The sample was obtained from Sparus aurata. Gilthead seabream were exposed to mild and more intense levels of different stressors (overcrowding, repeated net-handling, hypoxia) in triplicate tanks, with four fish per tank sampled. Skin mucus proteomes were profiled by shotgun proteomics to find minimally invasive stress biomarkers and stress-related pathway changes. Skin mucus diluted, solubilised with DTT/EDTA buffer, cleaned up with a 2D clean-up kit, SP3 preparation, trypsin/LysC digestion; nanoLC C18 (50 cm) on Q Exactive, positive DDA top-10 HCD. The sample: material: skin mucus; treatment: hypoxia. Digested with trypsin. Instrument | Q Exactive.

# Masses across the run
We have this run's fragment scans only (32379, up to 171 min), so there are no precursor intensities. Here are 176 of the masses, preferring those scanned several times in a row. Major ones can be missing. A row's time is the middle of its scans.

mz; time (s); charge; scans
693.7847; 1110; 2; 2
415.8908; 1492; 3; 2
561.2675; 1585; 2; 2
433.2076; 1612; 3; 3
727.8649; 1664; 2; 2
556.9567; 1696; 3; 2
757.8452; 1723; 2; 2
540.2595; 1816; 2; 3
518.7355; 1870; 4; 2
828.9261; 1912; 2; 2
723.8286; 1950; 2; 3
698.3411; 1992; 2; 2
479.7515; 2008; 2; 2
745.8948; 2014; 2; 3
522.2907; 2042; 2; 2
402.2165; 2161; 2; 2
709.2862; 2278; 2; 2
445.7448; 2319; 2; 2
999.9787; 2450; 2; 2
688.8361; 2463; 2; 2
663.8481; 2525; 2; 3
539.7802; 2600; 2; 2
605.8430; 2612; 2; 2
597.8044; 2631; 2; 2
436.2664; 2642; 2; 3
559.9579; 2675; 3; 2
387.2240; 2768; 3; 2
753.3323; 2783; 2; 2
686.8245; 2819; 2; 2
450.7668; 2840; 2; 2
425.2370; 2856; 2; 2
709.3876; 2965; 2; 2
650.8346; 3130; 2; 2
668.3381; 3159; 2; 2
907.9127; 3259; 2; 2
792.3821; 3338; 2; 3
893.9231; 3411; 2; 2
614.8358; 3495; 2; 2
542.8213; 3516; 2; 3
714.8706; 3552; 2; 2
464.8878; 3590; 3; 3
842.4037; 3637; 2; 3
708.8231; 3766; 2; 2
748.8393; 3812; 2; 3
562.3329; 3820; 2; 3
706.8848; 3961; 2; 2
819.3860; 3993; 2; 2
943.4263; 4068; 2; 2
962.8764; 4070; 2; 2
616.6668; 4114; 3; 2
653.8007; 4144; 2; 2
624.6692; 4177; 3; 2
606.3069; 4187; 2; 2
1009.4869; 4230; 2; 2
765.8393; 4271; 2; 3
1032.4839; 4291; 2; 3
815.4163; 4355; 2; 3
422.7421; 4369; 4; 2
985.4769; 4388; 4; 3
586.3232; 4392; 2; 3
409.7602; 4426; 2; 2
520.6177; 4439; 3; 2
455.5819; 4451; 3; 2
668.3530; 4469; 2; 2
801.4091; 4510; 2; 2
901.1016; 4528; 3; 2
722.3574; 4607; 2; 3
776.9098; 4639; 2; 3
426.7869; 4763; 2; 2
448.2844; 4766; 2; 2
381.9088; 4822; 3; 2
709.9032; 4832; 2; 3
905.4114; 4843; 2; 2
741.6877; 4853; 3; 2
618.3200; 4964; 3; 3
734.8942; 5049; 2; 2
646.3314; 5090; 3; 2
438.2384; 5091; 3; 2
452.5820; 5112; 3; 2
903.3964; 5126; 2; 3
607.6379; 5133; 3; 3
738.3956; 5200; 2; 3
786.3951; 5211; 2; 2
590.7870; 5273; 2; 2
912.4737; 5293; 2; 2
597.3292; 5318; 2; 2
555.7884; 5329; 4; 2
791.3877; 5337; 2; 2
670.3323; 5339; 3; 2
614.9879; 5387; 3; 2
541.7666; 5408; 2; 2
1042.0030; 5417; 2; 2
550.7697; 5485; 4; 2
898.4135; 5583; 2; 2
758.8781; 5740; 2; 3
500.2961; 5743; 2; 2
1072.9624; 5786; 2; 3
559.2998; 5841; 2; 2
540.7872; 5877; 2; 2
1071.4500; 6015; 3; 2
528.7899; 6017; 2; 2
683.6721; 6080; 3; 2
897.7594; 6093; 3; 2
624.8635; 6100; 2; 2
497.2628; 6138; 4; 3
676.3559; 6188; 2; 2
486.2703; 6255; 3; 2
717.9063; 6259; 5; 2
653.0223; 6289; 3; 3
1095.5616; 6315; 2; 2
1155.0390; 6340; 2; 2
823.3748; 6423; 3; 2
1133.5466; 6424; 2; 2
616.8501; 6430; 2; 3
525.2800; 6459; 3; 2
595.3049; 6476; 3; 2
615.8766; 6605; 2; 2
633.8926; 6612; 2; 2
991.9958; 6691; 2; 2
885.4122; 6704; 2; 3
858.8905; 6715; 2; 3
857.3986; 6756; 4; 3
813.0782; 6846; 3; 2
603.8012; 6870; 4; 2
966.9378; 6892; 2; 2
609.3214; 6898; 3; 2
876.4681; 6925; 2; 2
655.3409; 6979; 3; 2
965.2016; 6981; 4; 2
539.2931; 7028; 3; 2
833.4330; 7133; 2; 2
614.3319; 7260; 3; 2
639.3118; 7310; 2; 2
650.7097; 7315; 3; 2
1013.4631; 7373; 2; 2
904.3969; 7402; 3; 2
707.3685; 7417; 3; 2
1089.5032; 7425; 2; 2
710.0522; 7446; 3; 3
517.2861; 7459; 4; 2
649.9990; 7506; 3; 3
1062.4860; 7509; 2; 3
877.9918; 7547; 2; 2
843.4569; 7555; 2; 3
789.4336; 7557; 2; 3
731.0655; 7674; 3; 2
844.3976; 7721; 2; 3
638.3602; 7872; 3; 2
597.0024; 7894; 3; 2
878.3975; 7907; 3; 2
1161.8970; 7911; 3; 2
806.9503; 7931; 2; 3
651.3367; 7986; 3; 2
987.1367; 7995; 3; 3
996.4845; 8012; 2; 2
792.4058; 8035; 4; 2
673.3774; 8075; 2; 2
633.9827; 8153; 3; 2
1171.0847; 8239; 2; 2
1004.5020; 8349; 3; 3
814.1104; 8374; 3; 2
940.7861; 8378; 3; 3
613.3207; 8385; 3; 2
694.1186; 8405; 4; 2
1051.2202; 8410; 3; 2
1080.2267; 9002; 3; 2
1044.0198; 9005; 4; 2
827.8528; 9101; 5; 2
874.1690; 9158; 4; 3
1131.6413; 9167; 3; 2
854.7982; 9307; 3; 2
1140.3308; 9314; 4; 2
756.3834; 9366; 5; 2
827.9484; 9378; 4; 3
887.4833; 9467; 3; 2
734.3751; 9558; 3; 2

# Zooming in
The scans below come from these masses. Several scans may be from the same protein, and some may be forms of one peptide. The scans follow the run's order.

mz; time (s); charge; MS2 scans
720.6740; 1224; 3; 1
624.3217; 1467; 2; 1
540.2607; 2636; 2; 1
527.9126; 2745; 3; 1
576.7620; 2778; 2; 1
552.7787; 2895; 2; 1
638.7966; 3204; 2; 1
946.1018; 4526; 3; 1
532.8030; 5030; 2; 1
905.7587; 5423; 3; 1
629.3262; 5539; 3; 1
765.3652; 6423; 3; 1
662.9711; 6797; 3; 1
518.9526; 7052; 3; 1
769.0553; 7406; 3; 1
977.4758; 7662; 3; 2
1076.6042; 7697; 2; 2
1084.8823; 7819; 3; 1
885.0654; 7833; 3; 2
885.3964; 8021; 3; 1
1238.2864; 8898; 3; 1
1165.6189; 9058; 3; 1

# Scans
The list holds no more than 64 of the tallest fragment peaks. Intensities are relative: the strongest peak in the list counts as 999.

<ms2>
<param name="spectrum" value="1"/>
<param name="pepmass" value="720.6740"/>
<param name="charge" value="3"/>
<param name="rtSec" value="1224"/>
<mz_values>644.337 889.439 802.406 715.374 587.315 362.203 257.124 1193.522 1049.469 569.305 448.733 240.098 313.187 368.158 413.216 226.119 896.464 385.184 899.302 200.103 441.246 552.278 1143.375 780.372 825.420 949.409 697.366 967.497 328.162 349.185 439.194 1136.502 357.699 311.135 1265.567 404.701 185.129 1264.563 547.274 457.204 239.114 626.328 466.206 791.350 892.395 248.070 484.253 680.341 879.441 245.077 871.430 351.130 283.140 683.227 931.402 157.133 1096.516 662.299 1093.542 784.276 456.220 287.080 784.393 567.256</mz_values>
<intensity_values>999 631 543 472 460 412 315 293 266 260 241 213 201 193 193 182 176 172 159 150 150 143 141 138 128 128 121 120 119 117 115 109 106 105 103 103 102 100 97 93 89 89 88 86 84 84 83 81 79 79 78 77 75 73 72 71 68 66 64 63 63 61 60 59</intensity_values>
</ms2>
Sequence: LAQQQQQAAGSC[Carbamidomethyl]SSAGPQGGTK - near certain
Peak labels: 362.203 y4 | 587.315 y6 | 644.337 y7 | 715.374 y8 | 802.406 y9 | 889.439 y10 | 1049.469 y11 | 1136.502 y12 | 1193.522 y13 | 1264.563 y14 | 185.129 b2 | 313.187 b3 | 441.246 b4 | 569.305 b5 | 697.366 b6 | 825.420 b7 | 896.464 b8 | 967.497 b9 | 626.328 y7-H2O | 349.185 y8-H2O++ | 784.393 y9-H2O | 871.430 y10-H2O | 552.278 b5-NH3 | 680.341 b6-NH3 | 1093.542 b11-H2O | 157.133 a2 | 200.103 int AQ | 226.119 int PQ | 248.070 int SC[Carbamidomethyl] | 257.124 int QQ | 283.140 int GPQ | 328.162 int AQQ | 385.184 int QQQ | 456.220 int AQQQ | 1265.567 y14 isotope
Further peaks fit a co-eluting peptide: GEHDEDTDEDAGTEDNGEVK (3+), giving 683.227 b6 | 784.276 b7 | 899.302 b8 | 1143.375 b10

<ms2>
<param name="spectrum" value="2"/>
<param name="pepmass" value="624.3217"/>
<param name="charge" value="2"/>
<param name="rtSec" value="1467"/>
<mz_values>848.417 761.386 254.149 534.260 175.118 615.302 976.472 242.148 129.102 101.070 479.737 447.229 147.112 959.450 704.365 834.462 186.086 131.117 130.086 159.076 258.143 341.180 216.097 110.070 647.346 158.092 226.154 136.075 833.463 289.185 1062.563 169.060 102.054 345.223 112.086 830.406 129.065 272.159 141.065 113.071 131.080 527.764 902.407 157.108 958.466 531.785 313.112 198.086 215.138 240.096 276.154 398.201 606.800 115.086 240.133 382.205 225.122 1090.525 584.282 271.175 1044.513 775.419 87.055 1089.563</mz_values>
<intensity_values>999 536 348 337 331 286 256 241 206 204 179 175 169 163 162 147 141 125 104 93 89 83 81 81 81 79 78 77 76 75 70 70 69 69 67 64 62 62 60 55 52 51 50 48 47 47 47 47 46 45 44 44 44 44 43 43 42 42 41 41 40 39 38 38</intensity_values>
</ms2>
Sequence: GTLQSGGLSGSQR - near certain
Peak labels: 175.118 y1 | 447.229 y4 | 534.260 y5 | 647.346 y6 | 704.365 y7 | 761.386 y8 | 848.417 y9 | 976.472 y10 | 1089.563 y11 | 159.076 b2 | 272.159 b3 | 157.108 y1-H2O | 158.092 y1-NH3 | 830.406 y9-H2O | 958.466 y10-H2O | 959.450 y10-NH3 | 479.737 y10-H2O++ | 141.065 b2-H2O | 254.149 b3-H2O | 382.205 b4-H2O | 131.080 a2 | 198.086 int QS-H2O | 215.138 int TL | 216.097 int QS | 240.133 int GLS-H2O | 242.148 int LQ | 258.143 int GLS | 101.070 imm. Q | 112.086 imm. R-NH3

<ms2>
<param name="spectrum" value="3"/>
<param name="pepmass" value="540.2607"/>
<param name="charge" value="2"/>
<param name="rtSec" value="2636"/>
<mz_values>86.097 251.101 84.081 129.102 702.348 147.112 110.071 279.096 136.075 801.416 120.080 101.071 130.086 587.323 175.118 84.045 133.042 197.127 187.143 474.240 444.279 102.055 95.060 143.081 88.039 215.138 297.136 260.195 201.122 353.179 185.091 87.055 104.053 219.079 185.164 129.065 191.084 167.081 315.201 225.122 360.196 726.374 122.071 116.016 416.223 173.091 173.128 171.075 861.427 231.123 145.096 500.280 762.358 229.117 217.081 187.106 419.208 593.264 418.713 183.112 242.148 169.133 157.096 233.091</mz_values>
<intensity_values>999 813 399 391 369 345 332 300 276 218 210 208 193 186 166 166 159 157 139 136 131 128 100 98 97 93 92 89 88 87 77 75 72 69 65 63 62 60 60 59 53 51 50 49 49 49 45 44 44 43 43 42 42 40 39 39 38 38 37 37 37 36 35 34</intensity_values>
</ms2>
Sequence: DYVDINGQR - near certain
Peak labels: 175.118 y1 | 360.196 y3 | 474.240 y4 | 587.323 y5 | 702.348 y6 | 801.416 y7 | 279.096 b2 | 88.039 a1 | 251.101 a2 | 201.122 int DI-CO | 229.117 int DI | 84.045 imm. Q-NH3 | 86.097 imm. L/I | 87.055 imm. N | 101.071 imm. Q | 136.075 imm. Y

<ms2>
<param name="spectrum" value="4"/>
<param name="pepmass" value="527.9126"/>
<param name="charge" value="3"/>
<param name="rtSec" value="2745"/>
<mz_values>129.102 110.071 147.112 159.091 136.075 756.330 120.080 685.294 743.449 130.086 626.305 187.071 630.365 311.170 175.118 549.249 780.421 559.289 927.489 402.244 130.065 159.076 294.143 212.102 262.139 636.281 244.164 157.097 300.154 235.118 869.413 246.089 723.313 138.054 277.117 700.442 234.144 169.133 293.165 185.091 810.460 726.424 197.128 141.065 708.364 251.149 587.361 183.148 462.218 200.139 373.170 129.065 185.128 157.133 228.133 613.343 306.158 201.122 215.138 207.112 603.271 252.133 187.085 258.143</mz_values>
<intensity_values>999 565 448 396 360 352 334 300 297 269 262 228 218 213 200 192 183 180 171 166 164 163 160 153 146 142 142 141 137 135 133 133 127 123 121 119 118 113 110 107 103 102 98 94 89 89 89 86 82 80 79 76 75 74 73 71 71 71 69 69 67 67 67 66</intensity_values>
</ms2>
Sequence: KLGEMWNSSSAEDK - near certain
Peak labels: 147.112 y1 | 262.139 y2 | 462.218 y4 | 549.249 y5 | 636.281 y6 | 723.313 y7 | 559.289 b5 | 129.102 y1-H2O | 130.086 y1-NH3 | 373.170 y3-H2O | 159.091 imm. W

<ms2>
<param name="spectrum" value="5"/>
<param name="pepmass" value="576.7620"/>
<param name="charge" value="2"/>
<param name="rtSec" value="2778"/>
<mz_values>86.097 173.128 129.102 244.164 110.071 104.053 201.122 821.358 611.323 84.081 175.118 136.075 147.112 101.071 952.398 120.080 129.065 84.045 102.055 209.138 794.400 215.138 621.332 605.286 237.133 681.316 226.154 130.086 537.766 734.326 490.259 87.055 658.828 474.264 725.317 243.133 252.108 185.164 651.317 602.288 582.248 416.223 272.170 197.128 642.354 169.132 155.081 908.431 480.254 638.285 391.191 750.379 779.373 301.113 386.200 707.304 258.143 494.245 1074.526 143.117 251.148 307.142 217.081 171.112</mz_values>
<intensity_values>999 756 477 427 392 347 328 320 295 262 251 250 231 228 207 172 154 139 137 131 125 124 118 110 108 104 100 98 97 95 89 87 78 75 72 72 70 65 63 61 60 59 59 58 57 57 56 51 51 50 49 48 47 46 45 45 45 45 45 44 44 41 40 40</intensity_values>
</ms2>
Sequence: SLMSEDVTDR - near certain
Peak labels: 175.118 y1 | 391.191 y3 | 490.259 y4 | 605.286 y5 | 734.326 y6 | 821.358 y7 | 952.398 y8 | 201.122 b2 | 173.128 a2 | 84.045 imm. E-H2O | 86.097 imm. L/I | 102.055 imm. E | 104.053 imm. M

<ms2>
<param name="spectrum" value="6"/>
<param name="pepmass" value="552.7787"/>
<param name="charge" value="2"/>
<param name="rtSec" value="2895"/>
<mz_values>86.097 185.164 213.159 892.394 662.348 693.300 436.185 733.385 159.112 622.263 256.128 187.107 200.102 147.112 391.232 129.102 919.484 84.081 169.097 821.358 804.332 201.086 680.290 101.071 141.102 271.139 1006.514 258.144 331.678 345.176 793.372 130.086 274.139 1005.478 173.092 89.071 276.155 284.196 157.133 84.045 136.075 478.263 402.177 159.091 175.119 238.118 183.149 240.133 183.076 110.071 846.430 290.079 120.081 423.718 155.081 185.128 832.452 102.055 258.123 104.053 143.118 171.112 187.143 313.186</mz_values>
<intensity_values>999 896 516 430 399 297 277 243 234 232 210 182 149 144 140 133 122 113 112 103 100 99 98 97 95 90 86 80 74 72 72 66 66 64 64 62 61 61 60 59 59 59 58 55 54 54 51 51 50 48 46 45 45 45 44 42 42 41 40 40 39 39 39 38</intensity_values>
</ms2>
Sequence: VLAQAWC[Carbamidomethyl]EK - near certain
Peak labels: 147.112 y1 | 276.155 y2 | 436.185 y3 | 622.263 y4 | 693.300 y5 | 821.358 y6 | 892.394 y7 | 1005.478 y8 | 213.159 b2 | 284.196 b3 | 129.102 y1-H2O | 130.086 y1-NH3 | 258.144 y2-H2O | 804.332 y6-NH3 | 402.177 y6-H2O++ | 185.164 a2 | 157.133 int LA-CO | 185.128 int LA | 200.102 int AQ | 258.123 int AW | 271.139 int AQA | 290.079 int C[Carbamidomethyl]E | 313.186 int LAQ | 84.045 imm. E-H2O | 84.081 imm. K-NH3 | 86.097 imm. L/I | 101.071 imm. Q | 102.055 imm. E | 159.091 imm. W

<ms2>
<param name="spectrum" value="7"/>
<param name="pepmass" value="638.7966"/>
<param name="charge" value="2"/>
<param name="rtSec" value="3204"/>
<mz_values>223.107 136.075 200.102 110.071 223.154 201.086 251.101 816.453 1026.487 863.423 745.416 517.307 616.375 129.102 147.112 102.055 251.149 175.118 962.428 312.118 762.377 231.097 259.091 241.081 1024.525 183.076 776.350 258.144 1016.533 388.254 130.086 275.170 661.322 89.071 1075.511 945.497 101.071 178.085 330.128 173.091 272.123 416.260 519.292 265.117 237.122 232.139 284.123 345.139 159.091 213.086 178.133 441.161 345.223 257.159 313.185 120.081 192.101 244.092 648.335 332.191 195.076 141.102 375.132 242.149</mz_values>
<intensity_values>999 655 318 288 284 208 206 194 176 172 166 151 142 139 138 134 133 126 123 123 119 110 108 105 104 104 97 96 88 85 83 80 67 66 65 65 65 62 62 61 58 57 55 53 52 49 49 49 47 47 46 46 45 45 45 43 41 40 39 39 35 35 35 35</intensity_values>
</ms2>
Sequence: SYYTNEMLQK - near certain
Peak labels: 147.112 y1 | 275.170 y2 | 388.254 y3 | 519.292 y4 | 648.335 y5 | 762.377 y6 | 863.423 y7 | 1026.487 y8 | 251.101 b2 | 129.102 y1-H2O | 130.086 y1-NH3 | 257.159 y2-H2O | 258.144 y2-NH3 | 223.107 a2 | 345.139 int TNE | 375.132 int NEM | 101.071 imm. Q | 102.055 imm. E | 136.075 imm. Y
Further peaks fit a co-eluting peptide: EEAEAEVTALGR (2+), giving 175.118 y1 | 232.139 y2 | 259.091 b2 | 330.128 b3 | 345.223 y3 | 416.260 y4 | 517.307 y5 | 616.375 y6 | 745.416 y7 | 816.453 y8 | 945.497 y9 | 1016.533 y10

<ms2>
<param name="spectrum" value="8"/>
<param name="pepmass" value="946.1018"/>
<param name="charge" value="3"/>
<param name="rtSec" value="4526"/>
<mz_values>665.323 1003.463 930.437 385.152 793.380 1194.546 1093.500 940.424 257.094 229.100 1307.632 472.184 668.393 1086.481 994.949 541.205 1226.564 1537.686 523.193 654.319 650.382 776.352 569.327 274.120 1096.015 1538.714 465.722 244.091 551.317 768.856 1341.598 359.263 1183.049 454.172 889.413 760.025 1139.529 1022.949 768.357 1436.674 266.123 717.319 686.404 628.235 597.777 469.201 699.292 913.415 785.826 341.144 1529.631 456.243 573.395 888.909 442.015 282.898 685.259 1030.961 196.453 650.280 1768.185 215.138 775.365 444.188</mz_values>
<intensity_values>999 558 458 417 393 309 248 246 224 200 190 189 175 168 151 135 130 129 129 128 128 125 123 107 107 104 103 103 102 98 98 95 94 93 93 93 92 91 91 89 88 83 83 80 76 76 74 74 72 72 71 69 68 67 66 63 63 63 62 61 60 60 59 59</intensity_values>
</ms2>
Sequence: C[Pyro-carbamidomethyl]LQSSSGKPDQQTELTYHQPYTER - likely
Peak labels: 665.323 y5 | 793.380 y6 | 930.437 y7 | 465.722 y7++ | 1093.500 y8 | 1194.546 y9 | 597.777 y9++ | 1307.632 y10 | 654.319 y10++ | 1436.674 y11 | 1003.463 y16++ | 1096.015 y18++ | 1139.529 y19++ | 1183.049 y20++ | 1226.564 y21++ | 257.094 b2 | 385.152 b3 | 472.184 b4 | 650.280 b12++ | 1529.631 b14 | 1086.481 b19++ | 775.365 y6-H2O | 776.352 y6-NH3 | 913.415 y7-NH3 | 888.909 y14-NH3++ | 994.949 y16-NH3++ | 454.172 b4-H2O | 541.205 b5-H2O | 628.235 b6-H2O | 685.259 b7-H2O | 229.100 a2 | 444.188 a4 | 940.424 precursor-NH3+++ | 215.138 int LT | 244.091 int DQ | 266.123 int HQ | 341.144 int PDQ | 469.201 int PDQQ | 699.292 int PDQQTE | 889.413 y14-NH3++ isotope

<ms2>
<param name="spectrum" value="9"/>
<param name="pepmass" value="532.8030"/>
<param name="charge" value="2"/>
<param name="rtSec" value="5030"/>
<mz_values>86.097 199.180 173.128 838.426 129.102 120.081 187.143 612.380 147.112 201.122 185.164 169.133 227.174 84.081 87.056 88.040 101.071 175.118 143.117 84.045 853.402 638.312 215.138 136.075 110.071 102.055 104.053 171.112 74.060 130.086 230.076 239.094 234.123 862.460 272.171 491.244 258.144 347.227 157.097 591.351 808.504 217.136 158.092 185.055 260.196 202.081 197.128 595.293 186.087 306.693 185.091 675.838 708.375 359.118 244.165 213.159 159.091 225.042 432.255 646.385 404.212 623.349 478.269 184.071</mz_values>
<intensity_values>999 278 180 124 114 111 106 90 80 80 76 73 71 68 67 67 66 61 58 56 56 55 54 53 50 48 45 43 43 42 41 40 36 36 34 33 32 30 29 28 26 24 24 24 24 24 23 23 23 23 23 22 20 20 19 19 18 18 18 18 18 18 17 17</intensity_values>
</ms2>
Sequence: IISIFSGAEK - near certain
Peak labels: 147.112 y1 | 404.212 y4 | 491.244 y5 | 638.312 y6 | 838.426 y8 | 227.174 b2 | 129.102 y1-H2O | 130.086 y1-NH3 | 258.144 y2-H2O | 199.180 a2 | 173.128 int IS-CO | 201.122 int IS | 84.045 imm. E-H2O | 84.081 imm. K-NH3 | 86.097 imm. L/I | 102.055 imm. E | 120.081 imm. F
Further peaks fit a co-eluting peptide: NDEILMSLK (2+), giving 230.076 b2 | 260.196 y2 | 347.227 y3 | 359.118 b3 | 478.269 y4 | 591.351 y5

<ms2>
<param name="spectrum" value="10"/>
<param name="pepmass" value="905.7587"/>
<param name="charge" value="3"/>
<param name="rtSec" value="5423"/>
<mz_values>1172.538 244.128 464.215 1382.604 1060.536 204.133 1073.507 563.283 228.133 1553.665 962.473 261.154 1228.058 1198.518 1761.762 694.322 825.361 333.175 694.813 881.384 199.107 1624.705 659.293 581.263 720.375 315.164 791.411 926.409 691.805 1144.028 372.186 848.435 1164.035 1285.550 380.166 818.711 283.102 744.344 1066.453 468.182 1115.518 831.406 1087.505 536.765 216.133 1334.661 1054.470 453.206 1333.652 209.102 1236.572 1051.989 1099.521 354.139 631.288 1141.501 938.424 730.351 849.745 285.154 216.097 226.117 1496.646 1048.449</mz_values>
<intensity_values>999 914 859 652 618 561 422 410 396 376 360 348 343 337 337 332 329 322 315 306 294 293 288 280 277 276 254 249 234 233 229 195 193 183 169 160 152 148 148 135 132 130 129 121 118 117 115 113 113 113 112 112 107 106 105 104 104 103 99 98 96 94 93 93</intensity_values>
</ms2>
Sequence: SGVQGGGANLIHAGNPSGSQTMMVMEGK - near certain
Peak labels: 204.133 y2 | 333.175 y3 | 464.215 y4 | 563.283 y5 | 694.322 y6 | 825.361 y7 | 926.409 y8 | 1054.470 y9 | 1141.501 y10 | 1198.518 y11 | 1285.550 y12 | 1382.604 y13 | 691.805 y13++ | 1496.646 y14 | 1553.665 y15 | 1624.705 y16 | 1761.762 y17 | 881.384 y17++ | 1115.518 y22++ | 1144.028 y23++ | 1172.538 y24++ | 1236.572 y25++ | 244.128 b3 | 372.186 b4 | 1333.652 b15 | 831.406 b19++ | 315.164 y3-H2O | 1164.035 y24-NH3++ | 1228.058 y25-NH3++ | 226.117 b3-H2O | 216.133 a3 | 209.102 int HA | 216.097 int SQ | 228.133 int VQ | 285.154 int GVQ | 380.166 int HAGN | 1334.661 b15 isotope

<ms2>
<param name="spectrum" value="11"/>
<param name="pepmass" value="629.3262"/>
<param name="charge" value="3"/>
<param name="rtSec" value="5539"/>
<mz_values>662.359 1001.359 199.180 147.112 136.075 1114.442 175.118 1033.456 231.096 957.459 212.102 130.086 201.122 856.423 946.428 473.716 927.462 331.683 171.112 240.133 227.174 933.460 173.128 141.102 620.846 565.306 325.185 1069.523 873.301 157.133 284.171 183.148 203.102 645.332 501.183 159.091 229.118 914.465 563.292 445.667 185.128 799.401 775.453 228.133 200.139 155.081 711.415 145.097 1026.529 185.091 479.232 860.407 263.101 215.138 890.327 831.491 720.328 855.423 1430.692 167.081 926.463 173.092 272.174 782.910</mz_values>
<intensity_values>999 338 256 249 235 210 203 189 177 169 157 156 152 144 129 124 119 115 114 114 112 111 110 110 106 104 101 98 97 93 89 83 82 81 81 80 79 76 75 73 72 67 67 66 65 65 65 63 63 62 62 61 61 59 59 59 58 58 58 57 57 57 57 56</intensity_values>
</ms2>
Sequence: IGTAIDFVDNETQVVHK - very likely
Peak labels: 147.112 y1 | 284.171 y2 | 711.415 y6 | 1069.523 y9 | 1430.692 y12 | 171.112 b2 | 130.086 y1-NH3 | 799.401 y14-NH3++ | 325.185 b4-H2O | 914.465 b9-H2O

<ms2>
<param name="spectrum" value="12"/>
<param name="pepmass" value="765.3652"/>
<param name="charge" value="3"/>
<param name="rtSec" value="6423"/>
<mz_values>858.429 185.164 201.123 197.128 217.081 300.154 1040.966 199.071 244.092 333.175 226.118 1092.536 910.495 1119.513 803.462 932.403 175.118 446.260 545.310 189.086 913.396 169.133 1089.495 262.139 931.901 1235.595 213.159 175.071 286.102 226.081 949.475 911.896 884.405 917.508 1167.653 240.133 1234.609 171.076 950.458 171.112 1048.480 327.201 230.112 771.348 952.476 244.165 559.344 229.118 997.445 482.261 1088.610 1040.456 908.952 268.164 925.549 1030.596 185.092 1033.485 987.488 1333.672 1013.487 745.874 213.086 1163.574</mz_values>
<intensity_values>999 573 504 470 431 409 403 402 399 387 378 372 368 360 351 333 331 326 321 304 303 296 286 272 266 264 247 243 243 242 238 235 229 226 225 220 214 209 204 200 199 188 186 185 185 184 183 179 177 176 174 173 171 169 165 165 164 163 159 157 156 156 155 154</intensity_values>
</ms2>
Sequence: SSSESTPQYC[Carbamidomethyl]HLNPFLLADK - near certain
Peak labels: 262.139 y2 | 333.175 y3 | 446.260 y4 | 559.344 y5 | 803.462 y7 | 917.508 y8 | 1030.596 y9 | 1167.653 y10 | 745.874 y12++ | 858.429 y14++ | 908.952 y15++ | 952.476 y16++ | 175.071 b2 | 244.092 b3-H2O | 300.154 int LAD

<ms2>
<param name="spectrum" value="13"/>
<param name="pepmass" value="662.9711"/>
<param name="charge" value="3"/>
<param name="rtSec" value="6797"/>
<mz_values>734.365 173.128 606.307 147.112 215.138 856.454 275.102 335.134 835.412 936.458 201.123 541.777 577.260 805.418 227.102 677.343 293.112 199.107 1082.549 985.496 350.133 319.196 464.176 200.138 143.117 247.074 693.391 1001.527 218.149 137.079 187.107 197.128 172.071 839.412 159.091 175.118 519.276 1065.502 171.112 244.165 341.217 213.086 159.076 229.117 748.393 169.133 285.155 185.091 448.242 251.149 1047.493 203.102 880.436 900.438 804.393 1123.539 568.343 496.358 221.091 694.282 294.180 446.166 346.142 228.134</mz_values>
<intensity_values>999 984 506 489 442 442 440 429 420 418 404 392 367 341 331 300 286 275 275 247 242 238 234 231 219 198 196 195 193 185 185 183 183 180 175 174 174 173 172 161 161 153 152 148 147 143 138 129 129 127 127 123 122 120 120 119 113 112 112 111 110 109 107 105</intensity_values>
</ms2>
Sequence: [Acetyl]-SYGNIMDVETTGASAETAK - near certain
Peak labels: 147.112 y1 | 218.149 y2 | 319.196 y3 | 448.242 y4 | 519.276 y5 | 606.307 y6 | 677.343 y7 | 734.365 y8 | 835.412 y9 | 936.458 y10 | 1065.502 y11 | 293.112 b2 | 350.133 b3 | 464.176 b4 | 577.260 b5 | 200.138 y2-H2O | 201.123 y2-NH3 | 1047.493 y11-H2O | 275.102 b2-H2O | 446.166 b4-H2O | 285.155 int GNI | 335.134 int YGN | 346.142 int MDV
Further peaks fit a co-eluting peptide: ELPEYYELIR (2+), giving 175.118 y1 | 693.391 y5 | 856.454 y6 | 985.496 y7 | 1082.549 y8

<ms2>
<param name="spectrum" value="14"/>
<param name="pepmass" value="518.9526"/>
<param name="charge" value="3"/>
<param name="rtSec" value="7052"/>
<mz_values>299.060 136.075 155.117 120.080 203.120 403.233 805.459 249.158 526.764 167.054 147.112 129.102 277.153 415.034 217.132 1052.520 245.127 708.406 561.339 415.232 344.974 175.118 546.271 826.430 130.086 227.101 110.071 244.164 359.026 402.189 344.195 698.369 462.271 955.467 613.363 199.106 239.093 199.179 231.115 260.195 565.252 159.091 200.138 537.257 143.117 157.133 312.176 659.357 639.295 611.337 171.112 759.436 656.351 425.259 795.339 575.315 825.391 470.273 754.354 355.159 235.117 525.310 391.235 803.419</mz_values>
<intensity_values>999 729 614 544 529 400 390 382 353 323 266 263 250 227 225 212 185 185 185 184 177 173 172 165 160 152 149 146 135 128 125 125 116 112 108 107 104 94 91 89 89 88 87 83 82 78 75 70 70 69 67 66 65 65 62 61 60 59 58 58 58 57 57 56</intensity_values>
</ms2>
Sequence: LYLLPEQSWIHR - near certain
Peak labels: 175.118 y1 | 312.176 y2 | 425.259 y3 | 611.337 y4 | 698.369 y5 | 826.430 y6 | 955.467 y7 | 1052.520 y8 | 526.764 y8++ | 277.153 b2 | 249.158 a2 | 355.159 int PEQ | 110.071 imm. H | 136.075 imm. Y | 159.091 imm. W

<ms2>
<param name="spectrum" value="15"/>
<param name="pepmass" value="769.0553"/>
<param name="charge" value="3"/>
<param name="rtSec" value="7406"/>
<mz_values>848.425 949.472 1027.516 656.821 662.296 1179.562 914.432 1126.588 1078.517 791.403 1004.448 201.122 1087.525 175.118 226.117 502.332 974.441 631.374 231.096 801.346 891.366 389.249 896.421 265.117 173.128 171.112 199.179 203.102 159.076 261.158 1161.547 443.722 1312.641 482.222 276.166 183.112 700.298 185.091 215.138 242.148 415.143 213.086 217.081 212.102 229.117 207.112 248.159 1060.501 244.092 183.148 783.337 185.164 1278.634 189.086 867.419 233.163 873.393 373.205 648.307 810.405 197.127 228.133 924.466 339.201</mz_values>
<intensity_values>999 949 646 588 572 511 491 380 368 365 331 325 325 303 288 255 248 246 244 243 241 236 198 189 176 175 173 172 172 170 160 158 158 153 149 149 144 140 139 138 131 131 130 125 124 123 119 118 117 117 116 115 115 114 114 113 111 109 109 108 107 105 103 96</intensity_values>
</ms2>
Sequence: SAQFEHTLLVTETGC[Carbamidomethyl]EILTR - near certain
Peak labels: 175.118 y1 | 276.166 y2 | 389.249 y3 | 502.332 y4 | 631.374 y5 | 791.403 y6 | 848.425 y7 | 949.472 y8 | 1078.517 y9 | 1179.562 y10 | 1278.634 y11 | 159.076 b2 | 700.298 b6 | 801.346 b7 | 914.432 b8 | 1027.516 b9 | 1126.588 b10 | 1060.501 y9-H2O | 1161.547 y10-H2O | 783.337 b7-H2O | 896.421 b8-H2O | 173.128 int VT-CO | 183.112 int VT-H2O | 197.127 int TL-H2O | 201.122 int VT | 203.102 int TE-CO | 213.086 int TE-H2O | 215.138 int TL | 231.096 int TE

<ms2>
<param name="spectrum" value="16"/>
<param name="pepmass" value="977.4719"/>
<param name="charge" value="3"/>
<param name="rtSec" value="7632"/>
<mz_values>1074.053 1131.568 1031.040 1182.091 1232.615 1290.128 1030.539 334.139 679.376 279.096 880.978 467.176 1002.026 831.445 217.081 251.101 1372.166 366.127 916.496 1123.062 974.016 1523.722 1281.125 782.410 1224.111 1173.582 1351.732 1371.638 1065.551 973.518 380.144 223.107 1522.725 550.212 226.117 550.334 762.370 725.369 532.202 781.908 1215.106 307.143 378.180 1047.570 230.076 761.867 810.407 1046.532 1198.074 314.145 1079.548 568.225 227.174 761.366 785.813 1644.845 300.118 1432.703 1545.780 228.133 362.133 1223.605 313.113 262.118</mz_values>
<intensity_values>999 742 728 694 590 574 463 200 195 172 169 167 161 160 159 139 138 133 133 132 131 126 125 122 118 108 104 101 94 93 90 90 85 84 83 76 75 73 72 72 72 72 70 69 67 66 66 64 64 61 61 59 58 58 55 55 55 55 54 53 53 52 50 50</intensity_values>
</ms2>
Sequence: TSYDTTDSGGNAVVLQLEERDEVYLR - near certain
Peak labels: 550.334 y4 | 679.376 y5 | 1079.548 y8 | 725.369 y11++ | 781.908 y12++ | 831.445 y13++ | 880.978 y14++ | 916.496 y15++ | 973.518 y16++ | 1002.026 y17++ | 1030.539 y18++ | 1074.053 y19++ | 1131.568 y20++ | 1182.091 y21++ | 1232.615 y22++ | 1290.128 y23++ | 467.176 b4 | 568.225 b5 | 1432.703 y11-NH3 | 1545.780 y12-NH3 | 1644.845 y13-NH3 | 1065.551 y19-NH3++ | 1123.062 y20-NH3++ | 1173.582 y21-NH3++ | 1223.605 y22-H2O++ | 1224.111 y22-NH3++ | 1281.125 y23-H2O++ | 334.139 b3-H2O | 550.212 b5-H2O | 217.081 int DT | 223.107 int SY-CO | 251.101 int SY | 279.096 int YD | 362.133 int YDT-H2O | 366.127 int SYD | 380.144 int YDT | 782.410 y12++ isotope | 974.016 y16++ isotope | 1031.040 y18++ isotope

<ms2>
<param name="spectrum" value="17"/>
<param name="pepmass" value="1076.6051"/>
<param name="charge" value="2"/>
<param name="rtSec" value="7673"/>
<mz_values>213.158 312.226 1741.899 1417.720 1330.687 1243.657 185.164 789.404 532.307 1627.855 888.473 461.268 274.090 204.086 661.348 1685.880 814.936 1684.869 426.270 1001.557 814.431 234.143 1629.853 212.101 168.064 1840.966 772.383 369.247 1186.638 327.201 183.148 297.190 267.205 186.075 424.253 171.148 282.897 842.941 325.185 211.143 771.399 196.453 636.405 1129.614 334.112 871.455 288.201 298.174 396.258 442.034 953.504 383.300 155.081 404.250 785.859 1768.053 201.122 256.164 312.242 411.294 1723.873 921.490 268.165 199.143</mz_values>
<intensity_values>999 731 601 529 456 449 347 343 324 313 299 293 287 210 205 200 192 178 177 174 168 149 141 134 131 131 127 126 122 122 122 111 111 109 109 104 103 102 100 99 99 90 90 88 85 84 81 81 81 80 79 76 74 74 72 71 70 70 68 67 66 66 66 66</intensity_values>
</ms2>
Sequence: VLVVGGPLSSGGQLVQEAGGLSK - near certain
Peak labels: 234.143 y2 | 404.250 y4 | 461.268 y5 | 532.307 y6 | 661.348 y7 | 789.404 y8 | 888.473 y9 | 1001.557 y10 | 1129.614 y11 | 1186.638 y12 | 1243.657 y13 | 1330.687 y14 | 1417.720 y15 | 1627.855 y17 | 814.431 y17++ | 1684.869 y18 | 842.941 y18++ | 1741.899 y19 | 871.455 y19++ | 1840.966 y20 | 213.158 b2 | 312.226 b3 | 411.294 b4 | 771.399 y8-H2O | 772.383 y8-NH3 | 1723.873 y19-H2O | 185.164 a2 | 383.300 a4 | 155.081 int GP | 171.148 int VV-CO | 183.148 int PL-CO | 199.143 int VV | 201.122 int LS | 211.143 int PL | 212.101 int GGP | 256.164 int VVG | 268.165 int GPL | 298.174 int PLS | 325.185 int GGPL | 369.247 int LVVG | 814.936 y17++ isotope | 1685.880 y18 isotope

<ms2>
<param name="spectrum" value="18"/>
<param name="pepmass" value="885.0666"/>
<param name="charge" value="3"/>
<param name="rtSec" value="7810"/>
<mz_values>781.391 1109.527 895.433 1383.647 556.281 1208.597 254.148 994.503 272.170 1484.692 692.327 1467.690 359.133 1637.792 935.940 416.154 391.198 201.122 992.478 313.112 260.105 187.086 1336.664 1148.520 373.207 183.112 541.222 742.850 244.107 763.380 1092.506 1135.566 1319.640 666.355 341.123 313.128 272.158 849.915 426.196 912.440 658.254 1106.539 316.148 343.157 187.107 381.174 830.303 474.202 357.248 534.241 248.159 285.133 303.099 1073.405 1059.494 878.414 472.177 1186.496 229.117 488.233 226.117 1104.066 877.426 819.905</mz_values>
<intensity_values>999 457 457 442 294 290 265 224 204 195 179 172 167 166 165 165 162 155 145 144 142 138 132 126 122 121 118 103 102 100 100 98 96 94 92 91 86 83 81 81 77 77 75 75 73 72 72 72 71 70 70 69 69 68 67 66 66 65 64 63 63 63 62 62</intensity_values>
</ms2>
Sequence: DGWGDGGNAWGLMQVDVNPQGGGHTK - near certain
Peak labels: 248.159 y2 | 556.281 y6 | 781.391 y8 | 391.198 y8++ | 895.433 y9 | 994.503 y10 | 1109.527 y11 | 1208.597 y12 | 1336.664 y13 | 1467.690 y14 | 1637.792 y16 | 912.440 y17++ | 359.133 b3 | 416.154 b4 | 830.303 b9 | 1073.405 b11 | 1186.496 b12 | 763.380 y8-H2O | 877.426 y9-H2O | 878.414 y9-NH3 | 1092.506 y11-NH3 | 341.123 b3-H2O | 226.117 int PQ | 244.107 int GW | 260.105 int MQ | 343.157 int QVD | 426.196 int DVNP | 474.202 int MQVD | 488.233 int WGLM | 534.241 int PQGGGH

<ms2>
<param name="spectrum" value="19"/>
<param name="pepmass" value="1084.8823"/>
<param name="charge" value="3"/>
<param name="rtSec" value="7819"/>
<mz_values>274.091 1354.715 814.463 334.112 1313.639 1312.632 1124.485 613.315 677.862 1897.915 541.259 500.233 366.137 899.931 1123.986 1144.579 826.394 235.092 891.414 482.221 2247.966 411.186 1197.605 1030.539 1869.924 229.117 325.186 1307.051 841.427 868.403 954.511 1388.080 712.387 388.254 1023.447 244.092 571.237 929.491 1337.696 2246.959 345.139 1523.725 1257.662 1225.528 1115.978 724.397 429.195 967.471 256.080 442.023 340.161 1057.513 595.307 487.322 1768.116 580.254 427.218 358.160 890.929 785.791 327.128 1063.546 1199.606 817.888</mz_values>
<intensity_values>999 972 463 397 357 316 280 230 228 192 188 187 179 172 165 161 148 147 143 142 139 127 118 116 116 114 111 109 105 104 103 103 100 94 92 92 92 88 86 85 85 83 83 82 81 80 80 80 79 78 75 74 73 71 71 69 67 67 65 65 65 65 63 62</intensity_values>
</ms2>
Sequence: no confident match

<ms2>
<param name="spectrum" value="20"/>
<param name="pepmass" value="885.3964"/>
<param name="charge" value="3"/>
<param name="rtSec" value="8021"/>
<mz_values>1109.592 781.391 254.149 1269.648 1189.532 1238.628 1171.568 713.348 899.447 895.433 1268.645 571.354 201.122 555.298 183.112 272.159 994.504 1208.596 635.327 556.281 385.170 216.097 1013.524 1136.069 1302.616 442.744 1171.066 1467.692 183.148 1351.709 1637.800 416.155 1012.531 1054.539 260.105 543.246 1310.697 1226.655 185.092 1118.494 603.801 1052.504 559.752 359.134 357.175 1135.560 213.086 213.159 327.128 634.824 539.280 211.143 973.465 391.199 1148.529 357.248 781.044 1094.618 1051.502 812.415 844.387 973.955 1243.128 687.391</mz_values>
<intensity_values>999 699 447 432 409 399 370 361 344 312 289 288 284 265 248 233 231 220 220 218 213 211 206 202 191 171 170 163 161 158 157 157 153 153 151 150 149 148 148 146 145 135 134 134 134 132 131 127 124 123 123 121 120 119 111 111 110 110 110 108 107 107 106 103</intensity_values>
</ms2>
Against scan 18, the neutral mass is about 0.99 Da heavier. The peaks in common include scan 18's y6, y8, y8++, y9, y10, y12, y14 and y16.
Sequence: DGWGDGGN[Deamidated]AWGLMQVDVNPQGGGHTK - likely; else DGWGDGGNAWGLMQVDVNPQGGGHTK at M+1 - long shot
Peak labels, assuming the first: 556.281 y6 | 781.391 y8 | 391.199 y8++ | 895.433 y9 | 994.504 y10 | 1208.596 y12 | 1467.692 y14 | 1637.800 y16 | 1148.529 y23++ | 359.134 b3 | 416.155 b4

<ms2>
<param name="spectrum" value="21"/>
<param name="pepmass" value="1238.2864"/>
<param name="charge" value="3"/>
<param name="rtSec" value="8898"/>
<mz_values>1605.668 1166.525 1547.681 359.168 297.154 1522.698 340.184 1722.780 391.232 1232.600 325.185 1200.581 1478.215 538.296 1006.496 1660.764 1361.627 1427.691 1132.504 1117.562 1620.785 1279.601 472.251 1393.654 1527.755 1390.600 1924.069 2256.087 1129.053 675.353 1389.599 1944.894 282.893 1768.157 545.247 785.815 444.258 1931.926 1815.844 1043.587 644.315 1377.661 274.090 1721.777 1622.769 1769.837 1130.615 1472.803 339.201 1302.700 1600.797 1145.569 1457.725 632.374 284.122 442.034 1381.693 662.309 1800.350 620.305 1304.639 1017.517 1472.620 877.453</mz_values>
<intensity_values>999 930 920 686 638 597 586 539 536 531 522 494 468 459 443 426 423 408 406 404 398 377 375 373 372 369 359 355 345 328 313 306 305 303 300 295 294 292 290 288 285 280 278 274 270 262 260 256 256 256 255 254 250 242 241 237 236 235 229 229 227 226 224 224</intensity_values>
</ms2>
Sequence: IPNFWVTTFVNHPQVSALLGEEDEEALHYLSR at M+1 - very likely
Peak labels: 538.296 y4 | 675.353 y5 | 1117.562 y9 | 1232.600 y10 | 1361.627 y11 | 1547.681 y13 | 1660.764 y14 | 1931.926 y17 | 2256.087 y20 | 1427.691 y25++ | 1478.215 y26++ | 1527.755 y27++ | 1620.785 y28++ | 325.185 b3 | 472.251 b4 | 1017.517 b18-H2O++ | 444.258 a4 | 359.168 int PNF | 545.247 int PNFW | 644.315 int PNFWV

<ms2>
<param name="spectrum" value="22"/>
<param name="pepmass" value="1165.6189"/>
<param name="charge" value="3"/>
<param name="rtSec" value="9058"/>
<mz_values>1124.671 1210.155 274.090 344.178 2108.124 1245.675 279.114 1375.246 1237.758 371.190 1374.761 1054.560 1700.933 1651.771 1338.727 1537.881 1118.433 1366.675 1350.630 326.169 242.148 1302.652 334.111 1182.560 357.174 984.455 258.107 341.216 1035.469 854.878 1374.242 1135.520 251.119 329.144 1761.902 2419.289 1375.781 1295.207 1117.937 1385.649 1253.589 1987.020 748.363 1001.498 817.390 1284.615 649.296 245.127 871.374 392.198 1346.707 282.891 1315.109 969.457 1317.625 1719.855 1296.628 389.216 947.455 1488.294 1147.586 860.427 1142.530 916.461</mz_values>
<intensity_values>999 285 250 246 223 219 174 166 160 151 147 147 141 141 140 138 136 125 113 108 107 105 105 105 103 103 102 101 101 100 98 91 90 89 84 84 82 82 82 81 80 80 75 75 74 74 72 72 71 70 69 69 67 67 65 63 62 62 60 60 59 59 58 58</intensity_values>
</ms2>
Sequence: MFLQEVASVAPTLPFYYYHIPAVTGVNVLVR - very likely
Peak labels: 1124.671 y11 | 1237.758 y12 | 1537.881 y14 | 1700.933 y15 | 2108.124 y18 | 1054.560 y18++ | 2419.289 y21 | 1210.155 y21++ | 1245.675 y22++ | 1295.207 y23++ | 1338.727 y24++ | 1374.242 y25++ | 1488.294 y27++ | 279.114 b2 | 392.198 b3 | 649.296 b5 | 748.363 b6 | 251.119 a2 | 242.148 int LQ | 245.127 int PF | 258.107 int QE | 357.174 int QEV | 371.190 int LQE | 389.216 int FLQ | 871.374 int PFYYYH

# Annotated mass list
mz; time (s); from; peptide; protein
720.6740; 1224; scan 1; LAQQQQQAAGSC[Carbamidomethyl]SSAGPQGGTK; tbl1xr1b
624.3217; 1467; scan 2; GTLQSGGLSGSQR; Desmoglein-2-like (A0A671UXE2)
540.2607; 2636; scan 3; DYVDINGQR; ST14 transmembrane serine protease matriptase b (A0A671U7J8)
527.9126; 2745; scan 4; KLGEMWNSSSAEDK; hmgb1b
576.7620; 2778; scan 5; SLMSEDVTDR; ST14 transmembrane serine protease matriptase b (A0A671U7J8)
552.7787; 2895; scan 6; VLAQAWC[Carbamidomethyl]EK; npl
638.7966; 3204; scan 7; SYYTNEMLQK; GTPase IMAP family member 7-like (A0A671UN62)
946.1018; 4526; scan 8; C[Pyro-carbamidomethyl]LQSSSGKPDQQTELTYHQPYTER (uncertain); INPP1, if the peptide is right
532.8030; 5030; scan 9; IISIFSGAEK; pak2b
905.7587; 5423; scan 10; SGVQGGGANLIHAGNPSGSQTMMVMEGK; Desmoglein-2-like (A0A671UXE2)
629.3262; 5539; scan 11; IGTAIDFVDNETQVVHK; esyt3
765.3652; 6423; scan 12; SSSESTPQYC[Carbamidomethyl]HLNPFLLADK; Arsenite methyltransferase (A0A671XKW9)
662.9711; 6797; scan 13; [Acetyl]-SYGNIMDVETTGASAETAK; lys
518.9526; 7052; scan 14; LYLLPEQSWIHR; esyt3
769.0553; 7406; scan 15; SAQFEHTLLVTETGC[Carbamidomethyl]EILTR; METAP1
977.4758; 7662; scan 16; TSYDTTDSGGNAVVLQLEERDEVYLR; Complement C1q-like protein 4 (A0A671VUV6)
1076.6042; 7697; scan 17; VLVVGGPLSSGGQLVQEAGGLSK; Desmoglein-2-like (A0A671UXE2)
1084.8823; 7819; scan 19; not assigned; -
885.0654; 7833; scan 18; DGWGDGGNAWGLMQVDVNPQGGGHTK; lys
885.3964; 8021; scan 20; DGWGDGGN[Deamidated]AWGLMQVDVNPQGGGHTK (uncertain); lys, if the peptide is right
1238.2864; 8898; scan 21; IPNFWVTTFVNHPQVSALLGEEDEEALHYLSR at M+1; seta
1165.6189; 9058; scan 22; MFLQEVASVAPTLPFYYYHIPAVTGVNVLVR; npl

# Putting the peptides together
- Scans 2, 10 and 17: 3 peptides of Desmoglein-2-like (LOC115592030, A0A671UXE2). These scans cover residues 1002-1029 and 1049-1084 of its 1135 residues.
- Scans 3 and 5: 2 peptides of ST14 transmembrane serine protease matriptase b (LOC115584951, A0A671U7J8). These scans cover residues 393-401 and 771-780 of its 848 residues.
- Scans 6 and 22: 2 peptides of N-acetylneuraminate lyase (npl, A0A671X4G8). These scans cover residues 69-77 and 130-160 of its 310 residues.
- Scans 11 and 14: 2 peptides of Extended synaptotagmin-3 (esyt3, A0A671W049). These scans cover residues 188-204 and 897-908 of its 994 residues.
- Scans 13 and 18: 2 peptides of Lysozyme g (lys, B2RFG5). These scans cover residues 2-20 and 80-105 of its 188 residues. Scan 20 may belong here too.